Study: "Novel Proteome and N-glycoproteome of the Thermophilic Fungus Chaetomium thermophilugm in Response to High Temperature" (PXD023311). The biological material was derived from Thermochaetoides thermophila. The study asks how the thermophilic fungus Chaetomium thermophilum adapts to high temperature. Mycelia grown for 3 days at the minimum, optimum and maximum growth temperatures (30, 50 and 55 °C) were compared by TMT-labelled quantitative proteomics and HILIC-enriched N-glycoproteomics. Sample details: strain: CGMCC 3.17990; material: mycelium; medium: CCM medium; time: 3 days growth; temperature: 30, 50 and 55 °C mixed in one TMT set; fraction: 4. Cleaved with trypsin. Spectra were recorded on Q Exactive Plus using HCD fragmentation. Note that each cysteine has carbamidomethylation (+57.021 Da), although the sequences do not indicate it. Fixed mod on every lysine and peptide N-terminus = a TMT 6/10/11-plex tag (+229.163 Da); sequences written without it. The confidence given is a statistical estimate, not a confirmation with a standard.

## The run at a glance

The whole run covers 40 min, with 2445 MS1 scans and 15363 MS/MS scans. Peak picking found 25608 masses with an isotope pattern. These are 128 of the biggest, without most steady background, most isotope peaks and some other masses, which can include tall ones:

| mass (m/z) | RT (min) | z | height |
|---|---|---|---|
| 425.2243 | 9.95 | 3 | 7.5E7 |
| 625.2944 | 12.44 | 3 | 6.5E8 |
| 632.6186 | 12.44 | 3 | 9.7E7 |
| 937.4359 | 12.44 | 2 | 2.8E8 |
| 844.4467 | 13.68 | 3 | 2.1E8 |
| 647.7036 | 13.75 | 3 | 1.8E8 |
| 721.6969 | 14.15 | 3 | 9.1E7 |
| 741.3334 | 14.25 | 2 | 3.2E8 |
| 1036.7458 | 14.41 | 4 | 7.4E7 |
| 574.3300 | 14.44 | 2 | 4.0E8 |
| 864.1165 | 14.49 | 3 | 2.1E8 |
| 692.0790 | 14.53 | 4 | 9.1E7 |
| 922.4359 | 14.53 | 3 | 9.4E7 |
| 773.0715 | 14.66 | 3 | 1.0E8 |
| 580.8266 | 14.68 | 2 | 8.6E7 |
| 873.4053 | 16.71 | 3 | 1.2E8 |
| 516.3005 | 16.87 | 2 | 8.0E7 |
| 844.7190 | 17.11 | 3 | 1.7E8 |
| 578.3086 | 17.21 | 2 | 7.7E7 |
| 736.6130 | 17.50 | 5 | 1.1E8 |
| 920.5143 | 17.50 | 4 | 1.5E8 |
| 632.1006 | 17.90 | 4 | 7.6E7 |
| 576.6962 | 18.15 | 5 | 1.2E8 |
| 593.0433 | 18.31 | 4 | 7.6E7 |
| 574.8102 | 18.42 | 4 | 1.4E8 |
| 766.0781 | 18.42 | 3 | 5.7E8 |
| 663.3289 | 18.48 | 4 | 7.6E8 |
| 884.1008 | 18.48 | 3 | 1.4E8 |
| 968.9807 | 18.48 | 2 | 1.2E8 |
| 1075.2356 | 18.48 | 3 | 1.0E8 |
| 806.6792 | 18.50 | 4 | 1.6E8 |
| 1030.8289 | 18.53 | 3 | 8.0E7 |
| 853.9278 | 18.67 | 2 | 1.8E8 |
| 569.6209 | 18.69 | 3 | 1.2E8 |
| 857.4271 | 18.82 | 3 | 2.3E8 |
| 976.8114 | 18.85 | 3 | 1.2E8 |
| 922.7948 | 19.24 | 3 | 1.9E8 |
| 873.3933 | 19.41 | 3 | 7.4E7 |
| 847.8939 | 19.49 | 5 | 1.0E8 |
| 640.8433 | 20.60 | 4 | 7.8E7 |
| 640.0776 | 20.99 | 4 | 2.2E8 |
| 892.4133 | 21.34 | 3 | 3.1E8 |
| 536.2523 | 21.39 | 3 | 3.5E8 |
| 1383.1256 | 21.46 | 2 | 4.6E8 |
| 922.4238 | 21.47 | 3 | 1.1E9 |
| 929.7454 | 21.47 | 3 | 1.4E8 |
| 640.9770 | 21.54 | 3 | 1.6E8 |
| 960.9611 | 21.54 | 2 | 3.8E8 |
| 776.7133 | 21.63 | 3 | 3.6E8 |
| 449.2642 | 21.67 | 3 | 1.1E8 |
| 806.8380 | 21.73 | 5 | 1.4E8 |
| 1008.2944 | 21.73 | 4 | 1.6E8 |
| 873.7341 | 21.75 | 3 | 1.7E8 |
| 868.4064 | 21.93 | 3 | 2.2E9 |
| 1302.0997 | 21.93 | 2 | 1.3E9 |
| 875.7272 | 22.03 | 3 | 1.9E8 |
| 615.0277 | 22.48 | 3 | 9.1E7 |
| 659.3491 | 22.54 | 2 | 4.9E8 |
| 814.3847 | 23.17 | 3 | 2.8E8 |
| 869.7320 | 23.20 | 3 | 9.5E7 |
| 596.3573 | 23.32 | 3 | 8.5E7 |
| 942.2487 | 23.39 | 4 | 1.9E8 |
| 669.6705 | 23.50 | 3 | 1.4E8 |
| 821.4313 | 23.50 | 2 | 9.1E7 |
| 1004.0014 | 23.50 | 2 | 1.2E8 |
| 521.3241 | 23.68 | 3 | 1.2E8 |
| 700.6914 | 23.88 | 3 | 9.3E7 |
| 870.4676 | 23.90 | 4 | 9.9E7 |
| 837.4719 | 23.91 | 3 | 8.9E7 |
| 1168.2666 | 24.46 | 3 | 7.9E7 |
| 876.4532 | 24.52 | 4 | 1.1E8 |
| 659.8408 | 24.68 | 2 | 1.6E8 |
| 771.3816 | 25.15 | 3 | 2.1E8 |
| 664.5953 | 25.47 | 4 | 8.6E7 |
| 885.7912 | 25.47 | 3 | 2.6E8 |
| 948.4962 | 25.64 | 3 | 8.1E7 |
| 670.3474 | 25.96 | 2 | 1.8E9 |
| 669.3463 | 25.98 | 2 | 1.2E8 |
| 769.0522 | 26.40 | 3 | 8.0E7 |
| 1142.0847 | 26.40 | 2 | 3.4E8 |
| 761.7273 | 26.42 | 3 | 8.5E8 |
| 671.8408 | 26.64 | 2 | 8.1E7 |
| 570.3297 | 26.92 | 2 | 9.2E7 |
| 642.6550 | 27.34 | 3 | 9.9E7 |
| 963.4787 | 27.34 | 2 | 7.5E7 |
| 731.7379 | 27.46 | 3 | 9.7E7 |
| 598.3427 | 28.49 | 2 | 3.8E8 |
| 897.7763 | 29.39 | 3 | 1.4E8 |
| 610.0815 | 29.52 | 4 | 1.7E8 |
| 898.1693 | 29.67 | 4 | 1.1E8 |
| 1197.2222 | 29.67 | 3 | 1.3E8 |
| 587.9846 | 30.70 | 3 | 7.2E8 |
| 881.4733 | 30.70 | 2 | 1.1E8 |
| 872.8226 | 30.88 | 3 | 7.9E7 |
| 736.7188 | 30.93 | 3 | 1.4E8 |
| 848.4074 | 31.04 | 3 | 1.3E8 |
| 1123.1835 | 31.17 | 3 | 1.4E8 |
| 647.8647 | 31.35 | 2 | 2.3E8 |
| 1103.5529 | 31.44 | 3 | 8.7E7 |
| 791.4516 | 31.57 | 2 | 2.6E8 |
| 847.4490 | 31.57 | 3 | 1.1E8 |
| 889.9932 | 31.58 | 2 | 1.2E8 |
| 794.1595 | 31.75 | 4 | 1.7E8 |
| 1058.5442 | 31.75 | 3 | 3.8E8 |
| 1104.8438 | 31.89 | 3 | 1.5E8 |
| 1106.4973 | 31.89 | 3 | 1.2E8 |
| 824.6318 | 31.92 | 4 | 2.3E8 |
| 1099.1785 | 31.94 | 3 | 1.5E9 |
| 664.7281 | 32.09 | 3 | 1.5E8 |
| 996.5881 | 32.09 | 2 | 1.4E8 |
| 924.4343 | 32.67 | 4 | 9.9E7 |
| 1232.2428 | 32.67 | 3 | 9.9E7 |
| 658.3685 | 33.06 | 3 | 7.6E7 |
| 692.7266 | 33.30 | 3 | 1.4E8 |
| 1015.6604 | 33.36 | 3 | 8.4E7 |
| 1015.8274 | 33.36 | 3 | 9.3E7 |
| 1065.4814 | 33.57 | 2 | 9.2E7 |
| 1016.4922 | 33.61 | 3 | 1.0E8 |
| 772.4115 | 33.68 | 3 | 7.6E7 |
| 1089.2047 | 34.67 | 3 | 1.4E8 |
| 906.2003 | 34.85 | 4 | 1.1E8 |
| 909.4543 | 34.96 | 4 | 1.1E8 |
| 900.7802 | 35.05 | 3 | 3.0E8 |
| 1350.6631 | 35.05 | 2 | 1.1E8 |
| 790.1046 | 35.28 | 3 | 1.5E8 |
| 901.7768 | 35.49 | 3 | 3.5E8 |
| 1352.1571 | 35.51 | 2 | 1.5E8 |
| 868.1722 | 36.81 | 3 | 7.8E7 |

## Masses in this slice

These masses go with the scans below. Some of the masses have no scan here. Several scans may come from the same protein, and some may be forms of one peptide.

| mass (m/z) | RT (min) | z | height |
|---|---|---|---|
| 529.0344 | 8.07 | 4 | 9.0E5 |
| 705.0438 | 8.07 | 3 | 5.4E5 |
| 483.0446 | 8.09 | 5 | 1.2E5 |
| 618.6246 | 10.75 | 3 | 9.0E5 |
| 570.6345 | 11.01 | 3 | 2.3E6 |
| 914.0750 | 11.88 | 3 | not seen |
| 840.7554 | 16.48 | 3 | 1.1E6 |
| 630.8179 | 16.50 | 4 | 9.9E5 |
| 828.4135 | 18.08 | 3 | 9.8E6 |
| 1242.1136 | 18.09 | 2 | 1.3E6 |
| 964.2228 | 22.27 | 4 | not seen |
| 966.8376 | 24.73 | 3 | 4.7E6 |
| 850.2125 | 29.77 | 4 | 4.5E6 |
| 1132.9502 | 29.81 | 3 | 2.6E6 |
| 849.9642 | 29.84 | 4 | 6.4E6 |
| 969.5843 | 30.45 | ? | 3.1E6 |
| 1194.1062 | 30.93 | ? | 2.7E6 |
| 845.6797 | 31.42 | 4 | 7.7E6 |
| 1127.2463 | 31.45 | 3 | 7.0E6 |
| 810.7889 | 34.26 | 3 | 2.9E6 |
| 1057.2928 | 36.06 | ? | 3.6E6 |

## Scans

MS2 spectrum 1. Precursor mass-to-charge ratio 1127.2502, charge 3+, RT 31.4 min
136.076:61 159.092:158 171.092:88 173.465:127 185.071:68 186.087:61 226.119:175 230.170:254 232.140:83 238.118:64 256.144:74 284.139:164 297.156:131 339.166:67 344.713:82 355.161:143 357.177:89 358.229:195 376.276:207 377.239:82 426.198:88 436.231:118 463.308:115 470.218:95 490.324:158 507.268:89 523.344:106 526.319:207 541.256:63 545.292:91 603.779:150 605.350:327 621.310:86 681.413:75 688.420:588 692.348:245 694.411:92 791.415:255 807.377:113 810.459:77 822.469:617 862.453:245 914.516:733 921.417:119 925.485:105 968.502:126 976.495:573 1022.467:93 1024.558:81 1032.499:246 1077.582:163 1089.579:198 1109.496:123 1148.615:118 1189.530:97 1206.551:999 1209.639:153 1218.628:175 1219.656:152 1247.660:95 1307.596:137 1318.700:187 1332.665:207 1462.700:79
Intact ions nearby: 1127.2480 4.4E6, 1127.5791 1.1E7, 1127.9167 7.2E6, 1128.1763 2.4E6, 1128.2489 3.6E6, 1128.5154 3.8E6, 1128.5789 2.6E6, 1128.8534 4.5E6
Fragment assignments:
mz,ion
376.276,y1 +K
523.344,y2 +F
681.413,y4 +SA
810.459,y5 +E
925.485,y6 +D
1024.558,y7 +V
1209.639,y9 +GQ
1032.499,b9
968.502,b9-64
230.170,cleaved tag
Interpretation: M[+15.9949]PSTAAGGNPFGGAPAGASAAALGQVDESAFK (confidence 90%)

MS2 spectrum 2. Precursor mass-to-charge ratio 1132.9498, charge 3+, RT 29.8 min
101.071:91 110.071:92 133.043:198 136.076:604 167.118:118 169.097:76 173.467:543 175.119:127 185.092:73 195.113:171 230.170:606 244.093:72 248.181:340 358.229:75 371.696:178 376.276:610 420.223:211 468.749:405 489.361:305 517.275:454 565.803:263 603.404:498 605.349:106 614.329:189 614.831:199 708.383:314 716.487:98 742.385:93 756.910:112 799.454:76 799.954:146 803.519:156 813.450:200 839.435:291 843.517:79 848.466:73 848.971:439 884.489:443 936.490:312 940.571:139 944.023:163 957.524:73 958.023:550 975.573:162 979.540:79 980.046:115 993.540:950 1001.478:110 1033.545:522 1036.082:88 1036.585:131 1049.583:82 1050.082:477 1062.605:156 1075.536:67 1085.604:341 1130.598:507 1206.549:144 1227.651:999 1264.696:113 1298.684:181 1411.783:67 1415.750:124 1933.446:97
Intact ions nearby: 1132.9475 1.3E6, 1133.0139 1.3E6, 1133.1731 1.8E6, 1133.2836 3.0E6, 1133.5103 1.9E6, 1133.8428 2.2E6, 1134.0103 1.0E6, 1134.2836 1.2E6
Fragment assignments:
mz,ion
175.119,y1 +R
742.385,y8
371.696,y8^2+
839.435,y9 +P
420.223,y9^2+
936.490,y10 +P
468.749,y10^2+
1033.545,y11 +P
517.275,y11^2+
1130.598,y12 +P
565.803,y12^2+
1227.651,y13 +P
614.329,y13^2+
1298.684,y14 +A
1411.783,y15 +L
358.229,b1 +Q
1001.478,b6
1415.750,b8 +GK
708.383,b8^2+
756.910,b9^2+ +P
813.450,b10^2+ +L
848.971,b11^2+ +A
884.489,b12^2+ +A
958.023,b13^2+ +F
993.540,b14^2+ +A
1050.082,b15^2+ +L
1085.604,b16^2+ +A
167.118,internal-PP-28
169.097,internal-AP
195.113,internal-PP
101.071,imm. Q
230.170,cleaved tag
614.831,y13^2+ isotope
Interpretation: QQQEEEGKPLAAFALAPPPPPPPGSSAAR (confidence 99%)

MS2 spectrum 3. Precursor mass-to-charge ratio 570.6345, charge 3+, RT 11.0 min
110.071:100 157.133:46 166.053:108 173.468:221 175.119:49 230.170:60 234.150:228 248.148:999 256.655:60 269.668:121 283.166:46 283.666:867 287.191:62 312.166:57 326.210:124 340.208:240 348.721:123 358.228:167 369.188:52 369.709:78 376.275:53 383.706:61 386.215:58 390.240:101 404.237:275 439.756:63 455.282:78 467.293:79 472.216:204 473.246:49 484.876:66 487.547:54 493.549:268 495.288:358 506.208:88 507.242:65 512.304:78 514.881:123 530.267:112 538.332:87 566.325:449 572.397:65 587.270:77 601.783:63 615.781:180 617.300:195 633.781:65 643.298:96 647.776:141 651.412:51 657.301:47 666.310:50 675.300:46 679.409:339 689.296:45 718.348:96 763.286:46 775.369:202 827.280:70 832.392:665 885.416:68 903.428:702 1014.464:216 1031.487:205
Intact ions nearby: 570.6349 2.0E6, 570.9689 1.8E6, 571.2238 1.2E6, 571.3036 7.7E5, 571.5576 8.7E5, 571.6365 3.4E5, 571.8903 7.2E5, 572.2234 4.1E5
Fragment assignments:
mz,ion
175.119,y1 +R
386.215,y4 +GPG
473.246,y5 +S
530.267,y6 +G
617.300,y7 +S
718.348,y8 +T
775.369,y9 +G
832.392,y10 +G
903.428,y11 +A
1031.487,y12 +Q
287.191,b1 +G
358.228,b2 +A
495.288,b3 +H
248.148,b3^2+
566.325,b4 +A
283.666,b4^2+
679.409,b5 +L
340.208,b5^2+
404.237,b6^2+ +Q
439.756,b7^2+ +A
312.166,y3-17
369.188,y4-17
885.416,y11-18
1014.464,y12-17
507.242,y12-18^2+
467.293,a3
538.332,a4
651.412,a5
110.071,imm. H
230.170,cleaved tag
Interpretation: GAHALQAGGTSGSGPGR (confidence 99%)

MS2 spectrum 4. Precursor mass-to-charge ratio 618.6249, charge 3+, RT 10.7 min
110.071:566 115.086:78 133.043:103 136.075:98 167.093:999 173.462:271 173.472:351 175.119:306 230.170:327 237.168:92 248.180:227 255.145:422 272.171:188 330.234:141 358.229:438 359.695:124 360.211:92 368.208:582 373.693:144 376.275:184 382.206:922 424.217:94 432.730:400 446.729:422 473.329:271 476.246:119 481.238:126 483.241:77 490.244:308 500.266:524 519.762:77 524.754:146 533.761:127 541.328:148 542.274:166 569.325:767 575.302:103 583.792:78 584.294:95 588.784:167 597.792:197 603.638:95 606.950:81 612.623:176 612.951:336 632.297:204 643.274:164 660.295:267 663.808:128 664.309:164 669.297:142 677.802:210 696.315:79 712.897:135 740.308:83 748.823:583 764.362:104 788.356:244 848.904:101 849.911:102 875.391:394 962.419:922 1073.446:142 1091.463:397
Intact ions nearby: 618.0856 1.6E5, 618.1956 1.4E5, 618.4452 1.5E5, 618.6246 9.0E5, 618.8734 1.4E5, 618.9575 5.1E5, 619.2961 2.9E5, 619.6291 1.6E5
Fragment assignments: no assignments
Interpretation: unassigned

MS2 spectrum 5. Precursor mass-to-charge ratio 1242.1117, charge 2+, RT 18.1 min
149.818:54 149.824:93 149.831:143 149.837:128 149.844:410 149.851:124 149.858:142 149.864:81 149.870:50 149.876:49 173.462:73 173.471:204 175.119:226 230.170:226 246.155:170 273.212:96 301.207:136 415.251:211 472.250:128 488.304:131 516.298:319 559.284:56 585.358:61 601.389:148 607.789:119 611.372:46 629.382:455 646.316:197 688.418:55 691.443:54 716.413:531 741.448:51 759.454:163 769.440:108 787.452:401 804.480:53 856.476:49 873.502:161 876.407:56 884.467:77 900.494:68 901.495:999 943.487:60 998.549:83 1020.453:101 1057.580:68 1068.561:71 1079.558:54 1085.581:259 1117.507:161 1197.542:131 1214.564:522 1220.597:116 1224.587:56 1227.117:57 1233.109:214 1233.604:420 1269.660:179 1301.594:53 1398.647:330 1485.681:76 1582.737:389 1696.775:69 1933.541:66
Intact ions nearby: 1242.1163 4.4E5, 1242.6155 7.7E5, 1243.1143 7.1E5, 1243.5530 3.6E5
Fragment assignments:
mz,ion
175.119,y1 +R
246.155,y2 +A
472.250,y4 +PE
559.284,y5 +S
646.316,y6 +S
876.407,y8 +TE
1020.453,y10 +GS
1117.507,y11 +P
1214.564,y12 +P
607.789,y12^2+
1301.594,y13 +S
1398.647,y14 +P
1485.681,y15 +S
1582.737,y16 +P
1696.775,y17 +N
301.207,b1 +A
415.251,b2 +N
516.298,b3 +T
629.382,b4 +L
716.413,b5 +S
787.452,b6 +A
901.495,b7 +N
998.549,b8 +P
1085.581,b9 +S
1269.660,b11 +PS
1197.542,y12-17
611.372,b4-18
769.440,b6-18
884.467,b7-17
1068.561,b9-17
273.212,a1
488.304,a3
601.389,a4
688.418,a5
759.454,a6
873.502,a7
1057.580,a9
1233.109,prec-18^2+
1233.604,prec-17^2+
230.170,cleaved tag
Interpretation: ANTLSANPSPSPPGSTESSPEAR (confidence 99%)

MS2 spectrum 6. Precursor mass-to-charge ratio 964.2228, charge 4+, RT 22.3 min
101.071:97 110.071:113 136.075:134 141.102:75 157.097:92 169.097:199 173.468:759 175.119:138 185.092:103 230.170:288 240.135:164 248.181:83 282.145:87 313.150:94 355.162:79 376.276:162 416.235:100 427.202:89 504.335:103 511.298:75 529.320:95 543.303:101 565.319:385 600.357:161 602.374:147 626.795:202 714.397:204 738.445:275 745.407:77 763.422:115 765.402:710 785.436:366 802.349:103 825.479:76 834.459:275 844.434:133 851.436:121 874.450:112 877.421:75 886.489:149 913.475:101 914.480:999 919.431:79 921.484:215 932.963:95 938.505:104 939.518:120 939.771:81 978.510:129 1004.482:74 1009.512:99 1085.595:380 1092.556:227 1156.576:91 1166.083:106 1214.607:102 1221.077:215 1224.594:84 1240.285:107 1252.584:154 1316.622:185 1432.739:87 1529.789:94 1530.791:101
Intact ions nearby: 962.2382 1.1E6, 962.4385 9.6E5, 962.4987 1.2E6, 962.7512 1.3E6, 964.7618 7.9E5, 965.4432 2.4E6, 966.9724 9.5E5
Fragment assignments:
mz,ion
376.276,y1 +K
504.335,y2 +Q
738.445,y4 +PH
825.479,y5 +S
1085.595,y7 +PY
543.303,y7^2+
1432.739,y10 +PSY
1529.789,y11 +P
765.402,y11^2+
416.235,b2 +AD
529.320,b3 +L
600.357,b4 +A
714.397,b5 +N
785.436,b6 +A
914.480,b7 +E
886.489,a7
157.097,internal-PS-28
185.092,internal-PS
282.145,internal-PPS
313.150,internal-QSP
101.071,imm. Q
110.071,imm. H
136.075,imm. Y
230.170,cleaved tag
1530.791,y11 isotope
Interpretation: ADLANAEPPSADNNSTQSPSQPPSYPYSPHQK (confidence 90%)

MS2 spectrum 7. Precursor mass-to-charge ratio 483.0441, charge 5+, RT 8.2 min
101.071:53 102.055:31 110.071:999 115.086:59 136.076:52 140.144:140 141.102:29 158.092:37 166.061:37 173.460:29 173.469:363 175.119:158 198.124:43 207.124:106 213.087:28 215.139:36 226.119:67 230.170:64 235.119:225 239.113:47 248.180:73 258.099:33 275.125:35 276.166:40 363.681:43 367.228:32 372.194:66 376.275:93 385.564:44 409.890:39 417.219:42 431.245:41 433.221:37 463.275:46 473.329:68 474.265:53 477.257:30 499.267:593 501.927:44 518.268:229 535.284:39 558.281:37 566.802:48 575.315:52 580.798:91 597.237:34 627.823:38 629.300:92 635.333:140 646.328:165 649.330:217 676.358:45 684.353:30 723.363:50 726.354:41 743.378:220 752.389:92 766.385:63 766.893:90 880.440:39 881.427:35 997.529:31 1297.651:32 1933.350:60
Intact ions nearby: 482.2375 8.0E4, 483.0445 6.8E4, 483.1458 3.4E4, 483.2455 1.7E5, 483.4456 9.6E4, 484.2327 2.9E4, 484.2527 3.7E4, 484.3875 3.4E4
Fragment assignments:
mz,ion
175.119,y1 +R
417.219,y3 +QN
518.268,y4 +T
646.328,y5 +Q
743.378,y6 +P
372.194,y6^2+
880.440,y7 +H
431.245,b2 +SN
997.529,b7
499.267,b7^2+
580.798,b8^2+ +Y
1297.651,b9 +H
649.330,b9^2+
433.221,b9^3+
766.385,b11^2+ +PH
158.092,y1-17
629.300,y5-17
726.354,y6-17
363.681,y6-17^2+
198.124,internal-PQ-28
207.124,internal-HP-28
213.087,internal-PD
226.119,internal-PQ
235.119,internal-HP
275.125,internal-HH
101.071,imm. Q
110.071,imm. H
136.076,imm. Y
230.170,cleaved tag
766.893,b11^2+ isotope
Interpretation: SNTPRPDYHPHHPQTQNR (confidence 99%)

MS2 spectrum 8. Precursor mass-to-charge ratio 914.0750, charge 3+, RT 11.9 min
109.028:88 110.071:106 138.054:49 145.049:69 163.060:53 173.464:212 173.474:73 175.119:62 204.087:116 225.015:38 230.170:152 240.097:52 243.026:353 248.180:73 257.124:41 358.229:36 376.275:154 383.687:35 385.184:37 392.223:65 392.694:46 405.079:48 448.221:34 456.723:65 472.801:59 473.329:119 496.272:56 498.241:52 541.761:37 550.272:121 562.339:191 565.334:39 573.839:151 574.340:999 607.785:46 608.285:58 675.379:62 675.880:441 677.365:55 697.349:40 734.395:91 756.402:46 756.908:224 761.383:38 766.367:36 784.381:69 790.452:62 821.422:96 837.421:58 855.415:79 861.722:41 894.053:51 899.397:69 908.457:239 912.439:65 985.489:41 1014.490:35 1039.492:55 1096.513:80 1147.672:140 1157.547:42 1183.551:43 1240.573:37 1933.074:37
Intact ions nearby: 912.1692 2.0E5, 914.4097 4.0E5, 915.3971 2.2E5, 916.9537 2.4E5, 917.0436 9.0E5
Fragment assignments:
mz,ion
376.275,y1 +K
562.339,y3 +GE
677.365,y4 +N[+0.9840]
734.395,y5 +G
821.422,y6 +S
908.457,y7 +S
1039.492,y8 +M
1096.513,y9 +G
1183.551,y10 +S
1240.573,y11 +G
496.272,b2 +EH
697.349,b5 +SGG
784.381,b6 +S
392.694,b6^2+
855.415,b7 +A
912.439,b8 +G
456.723,b8^2+
1157.547,b11 +TSG
607.785,b12^2+ +G
766.367,b6-18
383.687,b6-18^2+
498.241,b9-18^2+
541.761,b10-18^2+
110.071,imm. H
230.170,cleaved tag
608.285,b12^2+ isotope
Interpretation: EHSGGSAGTSGGGGGN[+0.9840]GSGMSSGN[+0.9840]GEK (confidence 85%); EHSGGSAGTSGGGGGNGSGMSSGN[+0.9840]GEK via the M+1 peak (confidence 5%)
Deamidation and a 13C precursor both add about 1 Da.

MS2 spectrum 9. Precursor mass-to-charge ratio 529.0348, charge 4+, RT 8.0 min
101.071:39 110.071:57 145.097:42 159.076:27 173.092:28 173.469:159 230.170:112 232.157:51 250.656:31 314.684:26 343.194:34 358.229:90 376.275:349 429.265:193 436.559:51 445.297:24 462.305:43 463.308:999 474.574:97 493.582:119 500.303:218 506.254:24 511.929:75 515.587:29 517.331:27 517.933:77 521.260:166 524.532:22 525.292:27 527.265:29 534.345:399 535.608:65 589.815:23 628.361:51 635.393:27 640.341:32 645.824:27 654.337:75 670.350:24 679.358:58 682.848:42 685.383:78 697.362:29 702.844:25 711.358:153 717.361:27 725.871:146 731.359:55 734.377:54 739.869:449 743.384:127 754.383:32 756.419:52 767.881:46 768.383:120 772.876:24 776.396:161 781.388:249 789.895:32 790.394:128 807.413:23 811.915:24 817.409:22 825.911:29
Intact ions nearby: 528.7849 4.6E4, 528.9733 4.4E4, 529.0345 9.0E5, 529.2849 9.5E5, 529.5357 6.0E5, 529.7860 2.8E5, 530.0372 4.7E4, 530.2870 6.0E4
Fragment assignments:
mz,ion
376.275,y1 +K
463.308,y2 +S
232.157,y2^2+
534.345,y3 +A
635.393,y4 +T
679.358,y11^2+
743.384,y13^2+ +GA
807.413,y14^2+ +Q
358.229,b1 +Q
429.265,b2 +A
500.303,b3 +A
628.361,b4 +Q
685.383,b5 +G
756.419,b6 +A
525.292,b8^2+ +HR
589.815,b9^2+ +E
654.337,b10^2+ +E
436.559,b10^3+
682.848,b11^2+ +G
711.358,b12^2+ +G
474.574,b12^3+
739.869,b13^2+ +G
493.582,b13^3+
790.394,b14^2+ +T
527.265,b14^3+
825.911,b15^2+ +A
445.297,y2-18
670.350,y11-18^2+
734.377,y13-18^2+
645.824,b10-17^2+
702.844,b12-17^2+
731.359,b13-17^2+
781.388,b14-18^2+
524.532,prec-18^4+
145.097,internal-TA-28
159.076,internal-GT
173.092,internal-TA
101.071,imm. Q
110.071,imm. H
230.170,cleaved tag
Interpretation: QAAQGAHREEGGGTASK (confidence 99%)

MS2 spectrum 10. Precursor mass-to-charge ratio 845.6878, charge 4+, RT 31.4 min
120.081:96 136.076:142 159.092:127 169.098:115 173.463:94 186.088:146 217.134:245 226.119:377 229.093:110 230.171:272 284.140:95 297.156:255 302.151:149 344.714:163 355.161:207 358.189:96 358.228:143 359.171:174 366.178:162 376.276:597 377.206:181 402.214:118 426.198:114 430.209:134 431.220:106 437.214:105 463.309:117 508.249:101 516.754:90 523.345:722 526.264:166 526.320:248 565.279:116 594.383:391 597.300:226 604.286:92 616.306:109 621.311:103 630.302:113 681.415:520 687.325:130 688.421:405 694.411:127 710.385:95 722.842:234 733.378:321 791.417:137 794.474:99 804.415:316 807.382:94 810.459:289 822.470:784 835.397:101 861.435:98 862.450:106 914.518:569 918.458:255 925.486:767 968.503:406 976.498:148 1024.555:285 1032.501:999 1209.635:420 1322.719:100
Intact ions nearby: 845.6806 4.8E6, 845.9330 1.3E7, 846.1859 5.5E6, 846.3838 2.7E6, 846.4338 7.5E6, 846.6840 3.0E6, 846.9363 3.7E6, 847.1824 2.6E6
Same neutral mass as scan 1, in a different charge state and at about the same time. Recurring here: scan 1's b9, y1, y2, y4, y5, y6, y7 and y9.
Fragment assignments:
mz,ion
376.276,y1 +K
523.345,y2 +F
594.383,y3 +A
681.415,y4 +S
810.459,y5 +E
925.486,y6 +D
1024.555,y7 +V
1209.635,y9 +GQ
1322.719,y10 +L
377.206,b1 +M[+15.9949]
733.378,b5
804.415,b6 +A
861.435,b7 +G
918.458,b8 +G
1032.501,b9 +N
968.503,b9-64
169.098,internal-AP
186.088,internal-GQ
226.119,internal-GAP
229.093,internal-GGN
297.156,internal-GAPA
302.151,internal-PFG
359.171,internal-NPF
430.209,internal-PFGGA
120.081,imm. F
230.171,cleaved tag
Interpretation: M[+15.9949]PSTAAGGNPFGGAPAGASAAALGQVDESAFK (confidence 90%)

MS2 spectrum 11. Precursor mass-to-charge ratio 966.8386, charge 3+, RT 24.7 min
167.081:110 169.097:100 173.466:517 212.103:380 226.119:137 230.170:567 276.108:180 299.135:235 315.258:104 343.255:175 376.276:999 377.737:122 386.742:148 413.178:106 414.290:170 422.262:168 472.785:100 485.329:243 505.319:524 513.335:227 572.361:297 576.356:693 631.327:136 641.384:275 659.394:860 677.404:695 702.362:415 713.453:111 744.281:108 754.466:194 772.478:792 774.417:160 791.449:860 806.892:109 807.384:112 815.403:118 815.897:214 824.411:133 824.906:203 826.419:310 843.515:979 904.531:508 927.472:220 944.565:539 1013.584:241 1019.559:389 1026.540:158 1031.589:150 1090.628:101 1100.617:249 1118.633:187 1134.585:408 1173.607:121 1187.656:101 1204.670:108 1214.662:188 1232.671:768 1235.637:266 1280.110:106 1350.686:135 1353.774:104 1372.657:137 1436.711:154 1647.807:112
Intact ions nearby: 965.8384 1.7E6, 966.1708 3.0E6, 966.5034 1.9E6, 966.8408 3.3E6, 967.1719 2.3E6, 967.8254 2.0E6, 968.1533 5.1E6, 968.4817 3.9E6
Fragment assignments:
mz,ion
376.276,y1 +K
513.335,y2 +H
713.453,y4 +TV
1353.774,y11
1134.585,y19^2+
631.327,b4
702.362,b5 +A
927.472,b7 +PQ
1026.540,b8 +V
1173.607,b9 +F
230.170,cleaved tag
Interpretation: ESGQAPQVFQEDPNAGTSLTVHK (confidence 90%)

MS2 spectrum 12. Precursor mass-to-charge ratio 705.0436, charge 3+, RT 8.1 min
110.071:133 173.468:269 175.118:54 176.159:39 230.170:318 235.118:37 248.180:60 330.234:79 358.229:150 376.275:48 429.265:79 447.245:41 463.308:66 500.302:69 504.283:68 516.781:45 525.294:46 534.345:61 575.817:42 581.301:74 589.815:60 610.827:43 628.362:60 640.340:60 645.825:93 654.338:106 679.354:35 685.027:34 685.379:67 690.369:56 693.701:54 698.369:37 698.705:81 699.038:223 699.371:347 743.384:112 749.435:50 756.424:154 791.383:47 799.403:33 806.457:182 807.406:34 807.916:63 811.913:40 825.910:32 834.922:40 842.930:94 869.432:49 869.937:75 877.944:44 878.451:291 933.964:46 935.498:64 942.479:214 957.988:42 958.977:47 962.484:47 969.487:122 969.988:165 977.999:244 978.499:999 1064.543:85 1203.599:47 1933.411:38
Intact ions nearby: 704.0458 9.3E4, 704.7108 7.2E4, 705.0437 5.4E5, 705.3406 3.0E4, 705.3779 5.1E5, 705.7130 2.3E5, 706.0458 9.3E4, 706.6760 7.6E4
The same neutral mass as scan 9, in a different charge state and at about the same time. Shared peaks include scan 9's b10^2+, b15^2+, y1, y2, y3, y11^2+, y13^2+ and y14^2+.
Fragment assignments:
mz,ion
376.275,y1 +K
463.308,y2 +S
534.345,y3 +A
749.435,y6 +GGT
806.457,y7 +G
935.498,y8 +E
1064.543,y9 +E
610.827,y10^2+ +R
679.354,y11^2+ +H
743.384,y13^2+ +GA
807.406,y14^2+ +Q
842.930,y15^2+ +A
878.451,y16^2+ +A
358.229,b1 +Q
429.265,b2 +A
500.302,b3 +A
628.362,b4 +Q
685.379,b5 +G
756.424,b6 +A
447.245,b7^2+ +H
525.294,b8^2+ +R
589.815,b9^2+ +E
654.338,b10^2+ +E
825.910,b15^2+
869.432,b16^2+ +S
869.937,y16-17^2+
516.781,b8-17^2+
581.301,b9-17^2+
645.825,b10-17^2+
330.234,a1
699.038,prec-18^3+
699.371,prec-17^3+
110.071,imm. H
230.170,cleaved tag
Interpretation: QAAQGAHREEGGGTASK (confidence 99%)

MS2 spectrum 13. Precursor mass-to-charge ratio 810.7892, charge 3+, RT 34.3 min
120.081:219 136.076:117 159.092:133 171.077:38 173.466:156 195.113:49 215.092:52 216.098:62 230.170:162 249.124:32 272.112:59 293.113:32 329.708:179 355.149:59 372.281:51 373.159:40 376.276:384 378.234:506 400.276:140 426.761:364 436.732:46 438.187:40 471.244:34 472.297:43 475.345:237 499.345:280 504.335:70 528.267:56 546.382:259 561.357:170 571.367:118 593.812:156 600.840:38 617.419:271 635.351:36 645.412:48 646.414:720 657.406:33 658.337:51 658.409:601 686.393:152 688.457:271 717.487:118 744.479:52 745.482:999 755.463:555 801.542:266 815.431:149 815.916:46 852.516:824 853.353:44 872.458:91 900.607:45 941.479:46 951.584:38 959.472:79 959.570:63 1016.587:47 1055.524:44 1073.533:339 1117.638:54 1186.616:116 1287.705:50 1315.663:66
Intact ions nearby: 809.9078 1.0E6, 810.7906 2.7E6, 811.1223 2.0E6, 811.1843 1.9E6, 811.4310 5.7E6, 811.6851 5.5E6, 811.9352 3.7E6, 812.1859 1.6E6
Fragment assignments:
mz,ion
376.276,y1 +K
475.345,y2 +V
546.382,y3 +A
617.419,y4 +A
688.457,y5 +A
801.542,y6 +L
900.607,y7 +V
472.297,b2 +EL
571.367,b3 +V
686.393,b4 +D
815.431,b5 +E
872.458,b6 +G
1073.533,b8 +SN
1186.616,b9 +I
1315.663,b10 +E
941.479,b7-18
1055.524,b8-18
230.170,cleaved tag
Interpretation: ELVDEGSNIESQVLAAAVK (confidence 99%)

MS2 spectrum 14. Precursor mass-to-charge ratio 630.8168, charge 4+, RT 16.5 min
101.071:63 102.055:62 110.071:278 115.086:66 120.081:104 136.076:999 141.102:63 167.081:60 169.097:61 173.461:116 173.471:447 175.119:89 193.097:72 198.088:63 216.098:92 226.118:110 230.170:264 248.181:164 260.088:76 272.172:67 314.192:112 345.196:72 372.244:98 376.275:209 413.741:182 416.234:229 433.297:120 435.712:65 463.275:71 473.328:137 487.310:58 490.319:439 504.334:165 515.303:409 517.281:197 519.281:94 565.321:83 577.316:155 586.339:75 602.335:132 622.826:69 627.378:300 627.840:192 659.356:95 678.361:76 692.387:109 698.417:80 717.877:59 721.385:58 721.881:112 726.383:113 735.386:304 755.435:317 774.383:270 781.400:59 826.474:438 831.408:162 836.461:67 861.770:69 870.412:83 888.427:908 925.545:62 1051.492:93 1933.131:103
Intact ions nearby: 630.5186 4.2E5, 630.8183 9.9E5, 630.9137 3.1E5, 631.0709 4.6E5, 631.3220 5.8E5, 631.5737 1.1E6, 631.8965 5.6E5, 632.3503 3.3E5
Fragment assignments:
mz,ion
376.275,y1 +K
433.297,y2 +G
490.319,y3 +G
627.378,y4 +H
314.192,y4^2+
698.417,y5 +A
755.435,y6 +G
826.474,y7 +A
413.741,y7^2+
925.545,y8 +V
463.275,y8^2+
577.316,y10^2+ +NN
627.840,y11^2+ +T
678.361,y12^2+ +T
735.386,y14^2+ +GG
345.196,b1 +D
416.234,b2 +A
515.303,b3 +V
602.335,b4 +S
659.356,b5 +G
774.383,b6 +D
831.408,b7 +G
888.427,b8 +G
1051.492,b9 +Y
726.383,y14-18^2+
870.412,b8-18
487.310,a3
198.088,internal-TN-18
216.098,internal-TN
260.088,internal-SGD
110.071,imm. H
136.076,imm. Y
230.170,cleaved tag
Interpretation: DAVSGDGGYGGTTNNVAGAHGGK (confidence 99%)

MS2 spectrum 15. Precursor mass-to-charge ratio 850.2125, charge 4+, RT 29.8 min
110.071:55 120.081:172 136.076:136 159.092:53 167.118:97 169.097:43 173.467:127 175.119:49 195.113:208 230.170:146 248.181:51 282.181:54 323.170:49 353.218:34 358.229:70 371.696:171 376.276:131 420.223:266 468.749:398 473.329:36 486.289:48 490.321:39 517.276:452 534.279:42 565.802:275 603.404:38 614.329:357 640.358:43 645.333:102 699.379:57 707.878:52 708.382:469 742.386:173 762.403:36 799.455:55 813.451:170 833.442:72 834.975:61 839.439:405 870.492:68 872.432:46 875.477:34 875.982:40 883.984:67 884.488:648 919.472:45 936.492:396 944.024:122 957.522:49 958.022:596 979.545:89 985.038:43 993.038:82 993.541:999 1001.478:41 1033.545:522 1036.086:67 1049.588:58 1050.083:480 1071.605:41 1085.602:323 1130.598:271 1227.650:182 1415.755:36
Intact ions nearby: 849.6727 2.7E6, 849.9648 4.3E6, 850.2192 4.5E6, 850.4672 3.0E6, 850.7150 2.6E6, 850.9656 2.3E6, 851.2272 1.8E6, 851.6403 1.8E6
Fragment assignments:
mz,ion
175.119,y1 +R
645.333,y7
323.170,y7^2+
742.386,y8 +P
371.696,y8^2+
839.439,y9 +P
420.223,y9^2+
936.492,y10 +P
468.749,y10^2+
1033.545,y11 +P
517.276,y11^2+
1130.598,y12 +P
565.802,y12^2+
1227.650,y13 +P
614.329,y13^2+
799.455,y23^3+
358.229,b1 +Q
486.289,b2 +Q
872.432,b5 +QEE
1001.478,b6 +E
1415.755,b8 +GK
708.382,b8^2+
813.451,b10^2+ +PL
884.488,b12^2+ +AA
958.022,b13^2+ +F
993.541,b14^2+ +A
1050.083,b15^2+ +L
1085.602,b16^2+ +A
919.472,y10-17
699.379,b8-18^2+
875.477,b12-18^2+
875.982,b12-17^2+
167.118,internal-PP-28
169.097,internal-AP
195.113,internal-PP
282.181,internal-PLA
353.218,internal-PLAA
120.081,imm. F
230.170,cleaved tag
Interpretation: QQQEEEGKPLAAFALAPPPPPPPGSSAAR via the M+1 peak (confidence 99%)

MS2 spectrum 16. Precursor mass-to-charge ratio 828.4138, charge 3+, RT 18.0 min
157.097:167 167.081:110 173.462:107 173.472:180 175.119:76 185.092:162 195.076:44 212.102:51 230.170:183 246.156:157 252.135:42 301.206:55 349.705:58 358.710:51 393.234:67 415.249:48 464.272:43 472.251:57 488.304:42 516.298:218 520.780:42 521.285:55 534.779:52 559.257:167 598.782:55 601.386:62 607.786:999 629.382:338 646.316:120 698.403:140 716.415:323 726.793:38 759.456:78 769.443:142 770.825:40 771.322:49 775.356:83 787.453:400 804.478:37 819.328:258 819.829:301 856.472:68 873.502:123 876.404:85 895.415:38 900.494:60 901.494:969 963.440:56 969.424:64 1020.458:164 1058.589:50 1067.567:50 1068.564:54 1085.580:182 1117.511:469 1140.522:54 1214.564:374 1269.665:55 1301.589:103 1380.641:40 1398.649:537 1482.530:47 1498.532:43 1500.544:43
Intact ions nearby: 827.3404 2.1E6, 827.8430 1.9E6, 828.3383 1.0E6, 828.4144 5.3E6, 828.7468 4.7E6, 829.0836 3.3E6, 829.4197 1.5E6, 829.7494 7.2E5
The same neutral mass as scan 5, at another charge and at about the same time. Recurring here: scan 5's y6, y8, y10, y11, y12, y12^2+, y13 and y14.
Fragment assignments:
mz,ion
175.119,y1 +R
246.156,y2 +A
472.251,y4 +PE
646.316,y6 +SS
775.356,y7 +E
876.404,y8 +T
963.440,y9 +S
1020.458,y10 +G
1117.511,y11 +P
559.257,y11^2+
1214.564,y12 +P
607.786,y12^2+
1301.589,y13 +S
1398.649,y14 +P
301.206,b1 +A
415.249,b2 +N
516.298,b3 +T
629.382,b4 +L
716.415,b5 +S
787.453,b6 +A
901.494,b7 +N
1085.580,b9 +PS
1269.665,b11 +PS
598.782,y12-18^2+
1380.641,y14-18
698.403,b5-18
769.443,b6-18
1067.567,b9-18
488.304,a3
601.386,a4
759.456,a6
873.502,a7
157.097,internal-PS-28
167.081,internal-PS-18
185.092,internal-PS
212.102,internal-NP
252.135,internal-PPG
230.170,cleaved tag
1068.564,b9-18 isotope
Interpretation: ANTLSANPSPSPPGSTESSPEAR (confidence 99%)

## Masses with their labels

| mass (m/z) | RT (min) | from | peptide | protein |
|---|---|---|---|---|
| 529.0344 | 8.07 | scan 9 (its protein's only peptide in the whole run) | QAAQGAHREEGGGTASK | Lethal giant larvae (Lgl)-like C-terminal domain-containing protein (G0S2D5) (rests on one peptide) |
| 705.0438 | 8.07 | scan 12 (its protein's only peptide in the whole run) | QAAQGAHREEGGGTASK | Lethal giant larvae (Lgl)-like C-terminal domain-containing protein (G0S2D5) (rests on one peptide) |
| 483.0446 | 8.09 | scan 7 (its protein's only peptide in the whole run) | SNTPRPDYHPHHPQTQNR | Malic acid transport protein (G0RYH4) (rests on one peptide) |
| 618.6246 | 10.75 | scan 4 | unassigned | - |
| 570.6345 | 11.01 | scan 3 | GAHALQAGGTSGSGPGR | GTP-binding protein (G0S038) |
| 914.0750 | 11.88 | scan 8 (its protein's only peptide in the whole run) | EHSGGSAGTSGGGGGN[+0.9840]GSGMSSGN[+0.9840]GEK | CCR4-Not complex 3'-5'-exoribonuclease subunit Ccr4 (G0SH31) (rests on one peptide) |
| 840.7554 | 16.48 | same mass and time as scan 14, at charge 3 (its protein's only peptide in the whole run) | DAVSGDGGYGGTTNNVAGAHGGK | ELMO domain-containing protein (G0SC67) (rests on one peptide) |
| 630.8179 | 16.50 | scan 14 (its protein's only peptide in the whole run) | DAVSGDGGYGGTTNNVAGAHGGK | ELMO domain-containing protein (G0SC67) (rests on one peptide) |
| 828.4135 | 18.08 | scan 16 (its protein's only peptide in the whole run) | ANTLSANPSPSPPGSTESSPEAR | GPI-anchored cell surface glycoprotein (G0S6L4) (rests on one peptide) |
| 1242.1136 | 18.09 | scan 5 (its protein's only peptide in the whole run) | ANTLSANPSPSPPGSTESSPEAR | GPI-anchored cell surface glycoprotein (G0S6L4) (rests on one peptide) |
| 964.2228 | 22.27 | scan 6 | ADLANAEPPSADNNSTQSPSQPPSYPYSPHQK | GTP-binding protein (G0S038) |
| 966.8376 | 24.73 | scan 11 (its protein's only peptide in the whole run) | ESGQAPQVFQEDPNAGTSLTVHK | Mitochondrial import inner membrane translocase subunit TIM44 (G0SC98) (rests on one peptide) |
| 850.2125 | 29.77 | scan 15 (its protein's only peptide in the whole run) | QQQEEEGKPLAAFALAPPPPPPPGSSAAR via the M+1 peak | NECAP PHear domain-containing protein (G0S443) (rests on one peptide) |
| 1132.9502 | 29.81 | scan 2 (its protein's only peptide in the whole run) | QQQEEEGKPLAAFALAPPPPPPPGSSAAR | NECAP PHear domain-containing protein (G0S443) (rests on one peptide) |
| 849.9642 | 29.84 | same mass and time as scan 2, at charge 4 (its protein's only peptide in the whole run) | QQQEEEGKPLAAFALAPPPPPPPGSSAAR | NECAP PHear domain-containing protein (G0S443) (rests on one peptide) |
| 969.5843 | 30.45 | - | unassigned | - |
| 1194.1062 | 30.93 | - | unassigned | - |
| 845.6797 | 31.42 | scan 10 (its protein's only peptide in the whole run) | M[+15.9949]PSTAAGGNPFGGAPAGASAAALGQVDESAFK | DUF2433 domain-containing protein (G0S8V0) (rests on one peptide) |
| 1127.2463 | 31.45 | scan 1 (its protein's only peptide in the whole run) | M[+15.9949]PSTAAGGNPFGGAPAGASAAALGQVDESAFK | DUF2433 domain-containing protein (G0S8V0) (rests on one peptide) |
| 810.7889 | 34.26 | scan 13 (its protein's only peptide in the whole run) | ELVDEGSNIESQVLAAAVK | Formyltetrahydrofolate deformylase-like protein (G0S0M1) (rests on one peptide) |
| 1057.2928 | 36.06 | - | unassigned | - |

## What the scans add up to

- Scans 3 and 6: 2 peptides of GTP-binding protein (CTHT_0008620, G0S038, Chaetomium thermophilum). These scans cover residues 175-206 and 277-293 of its 315 residues.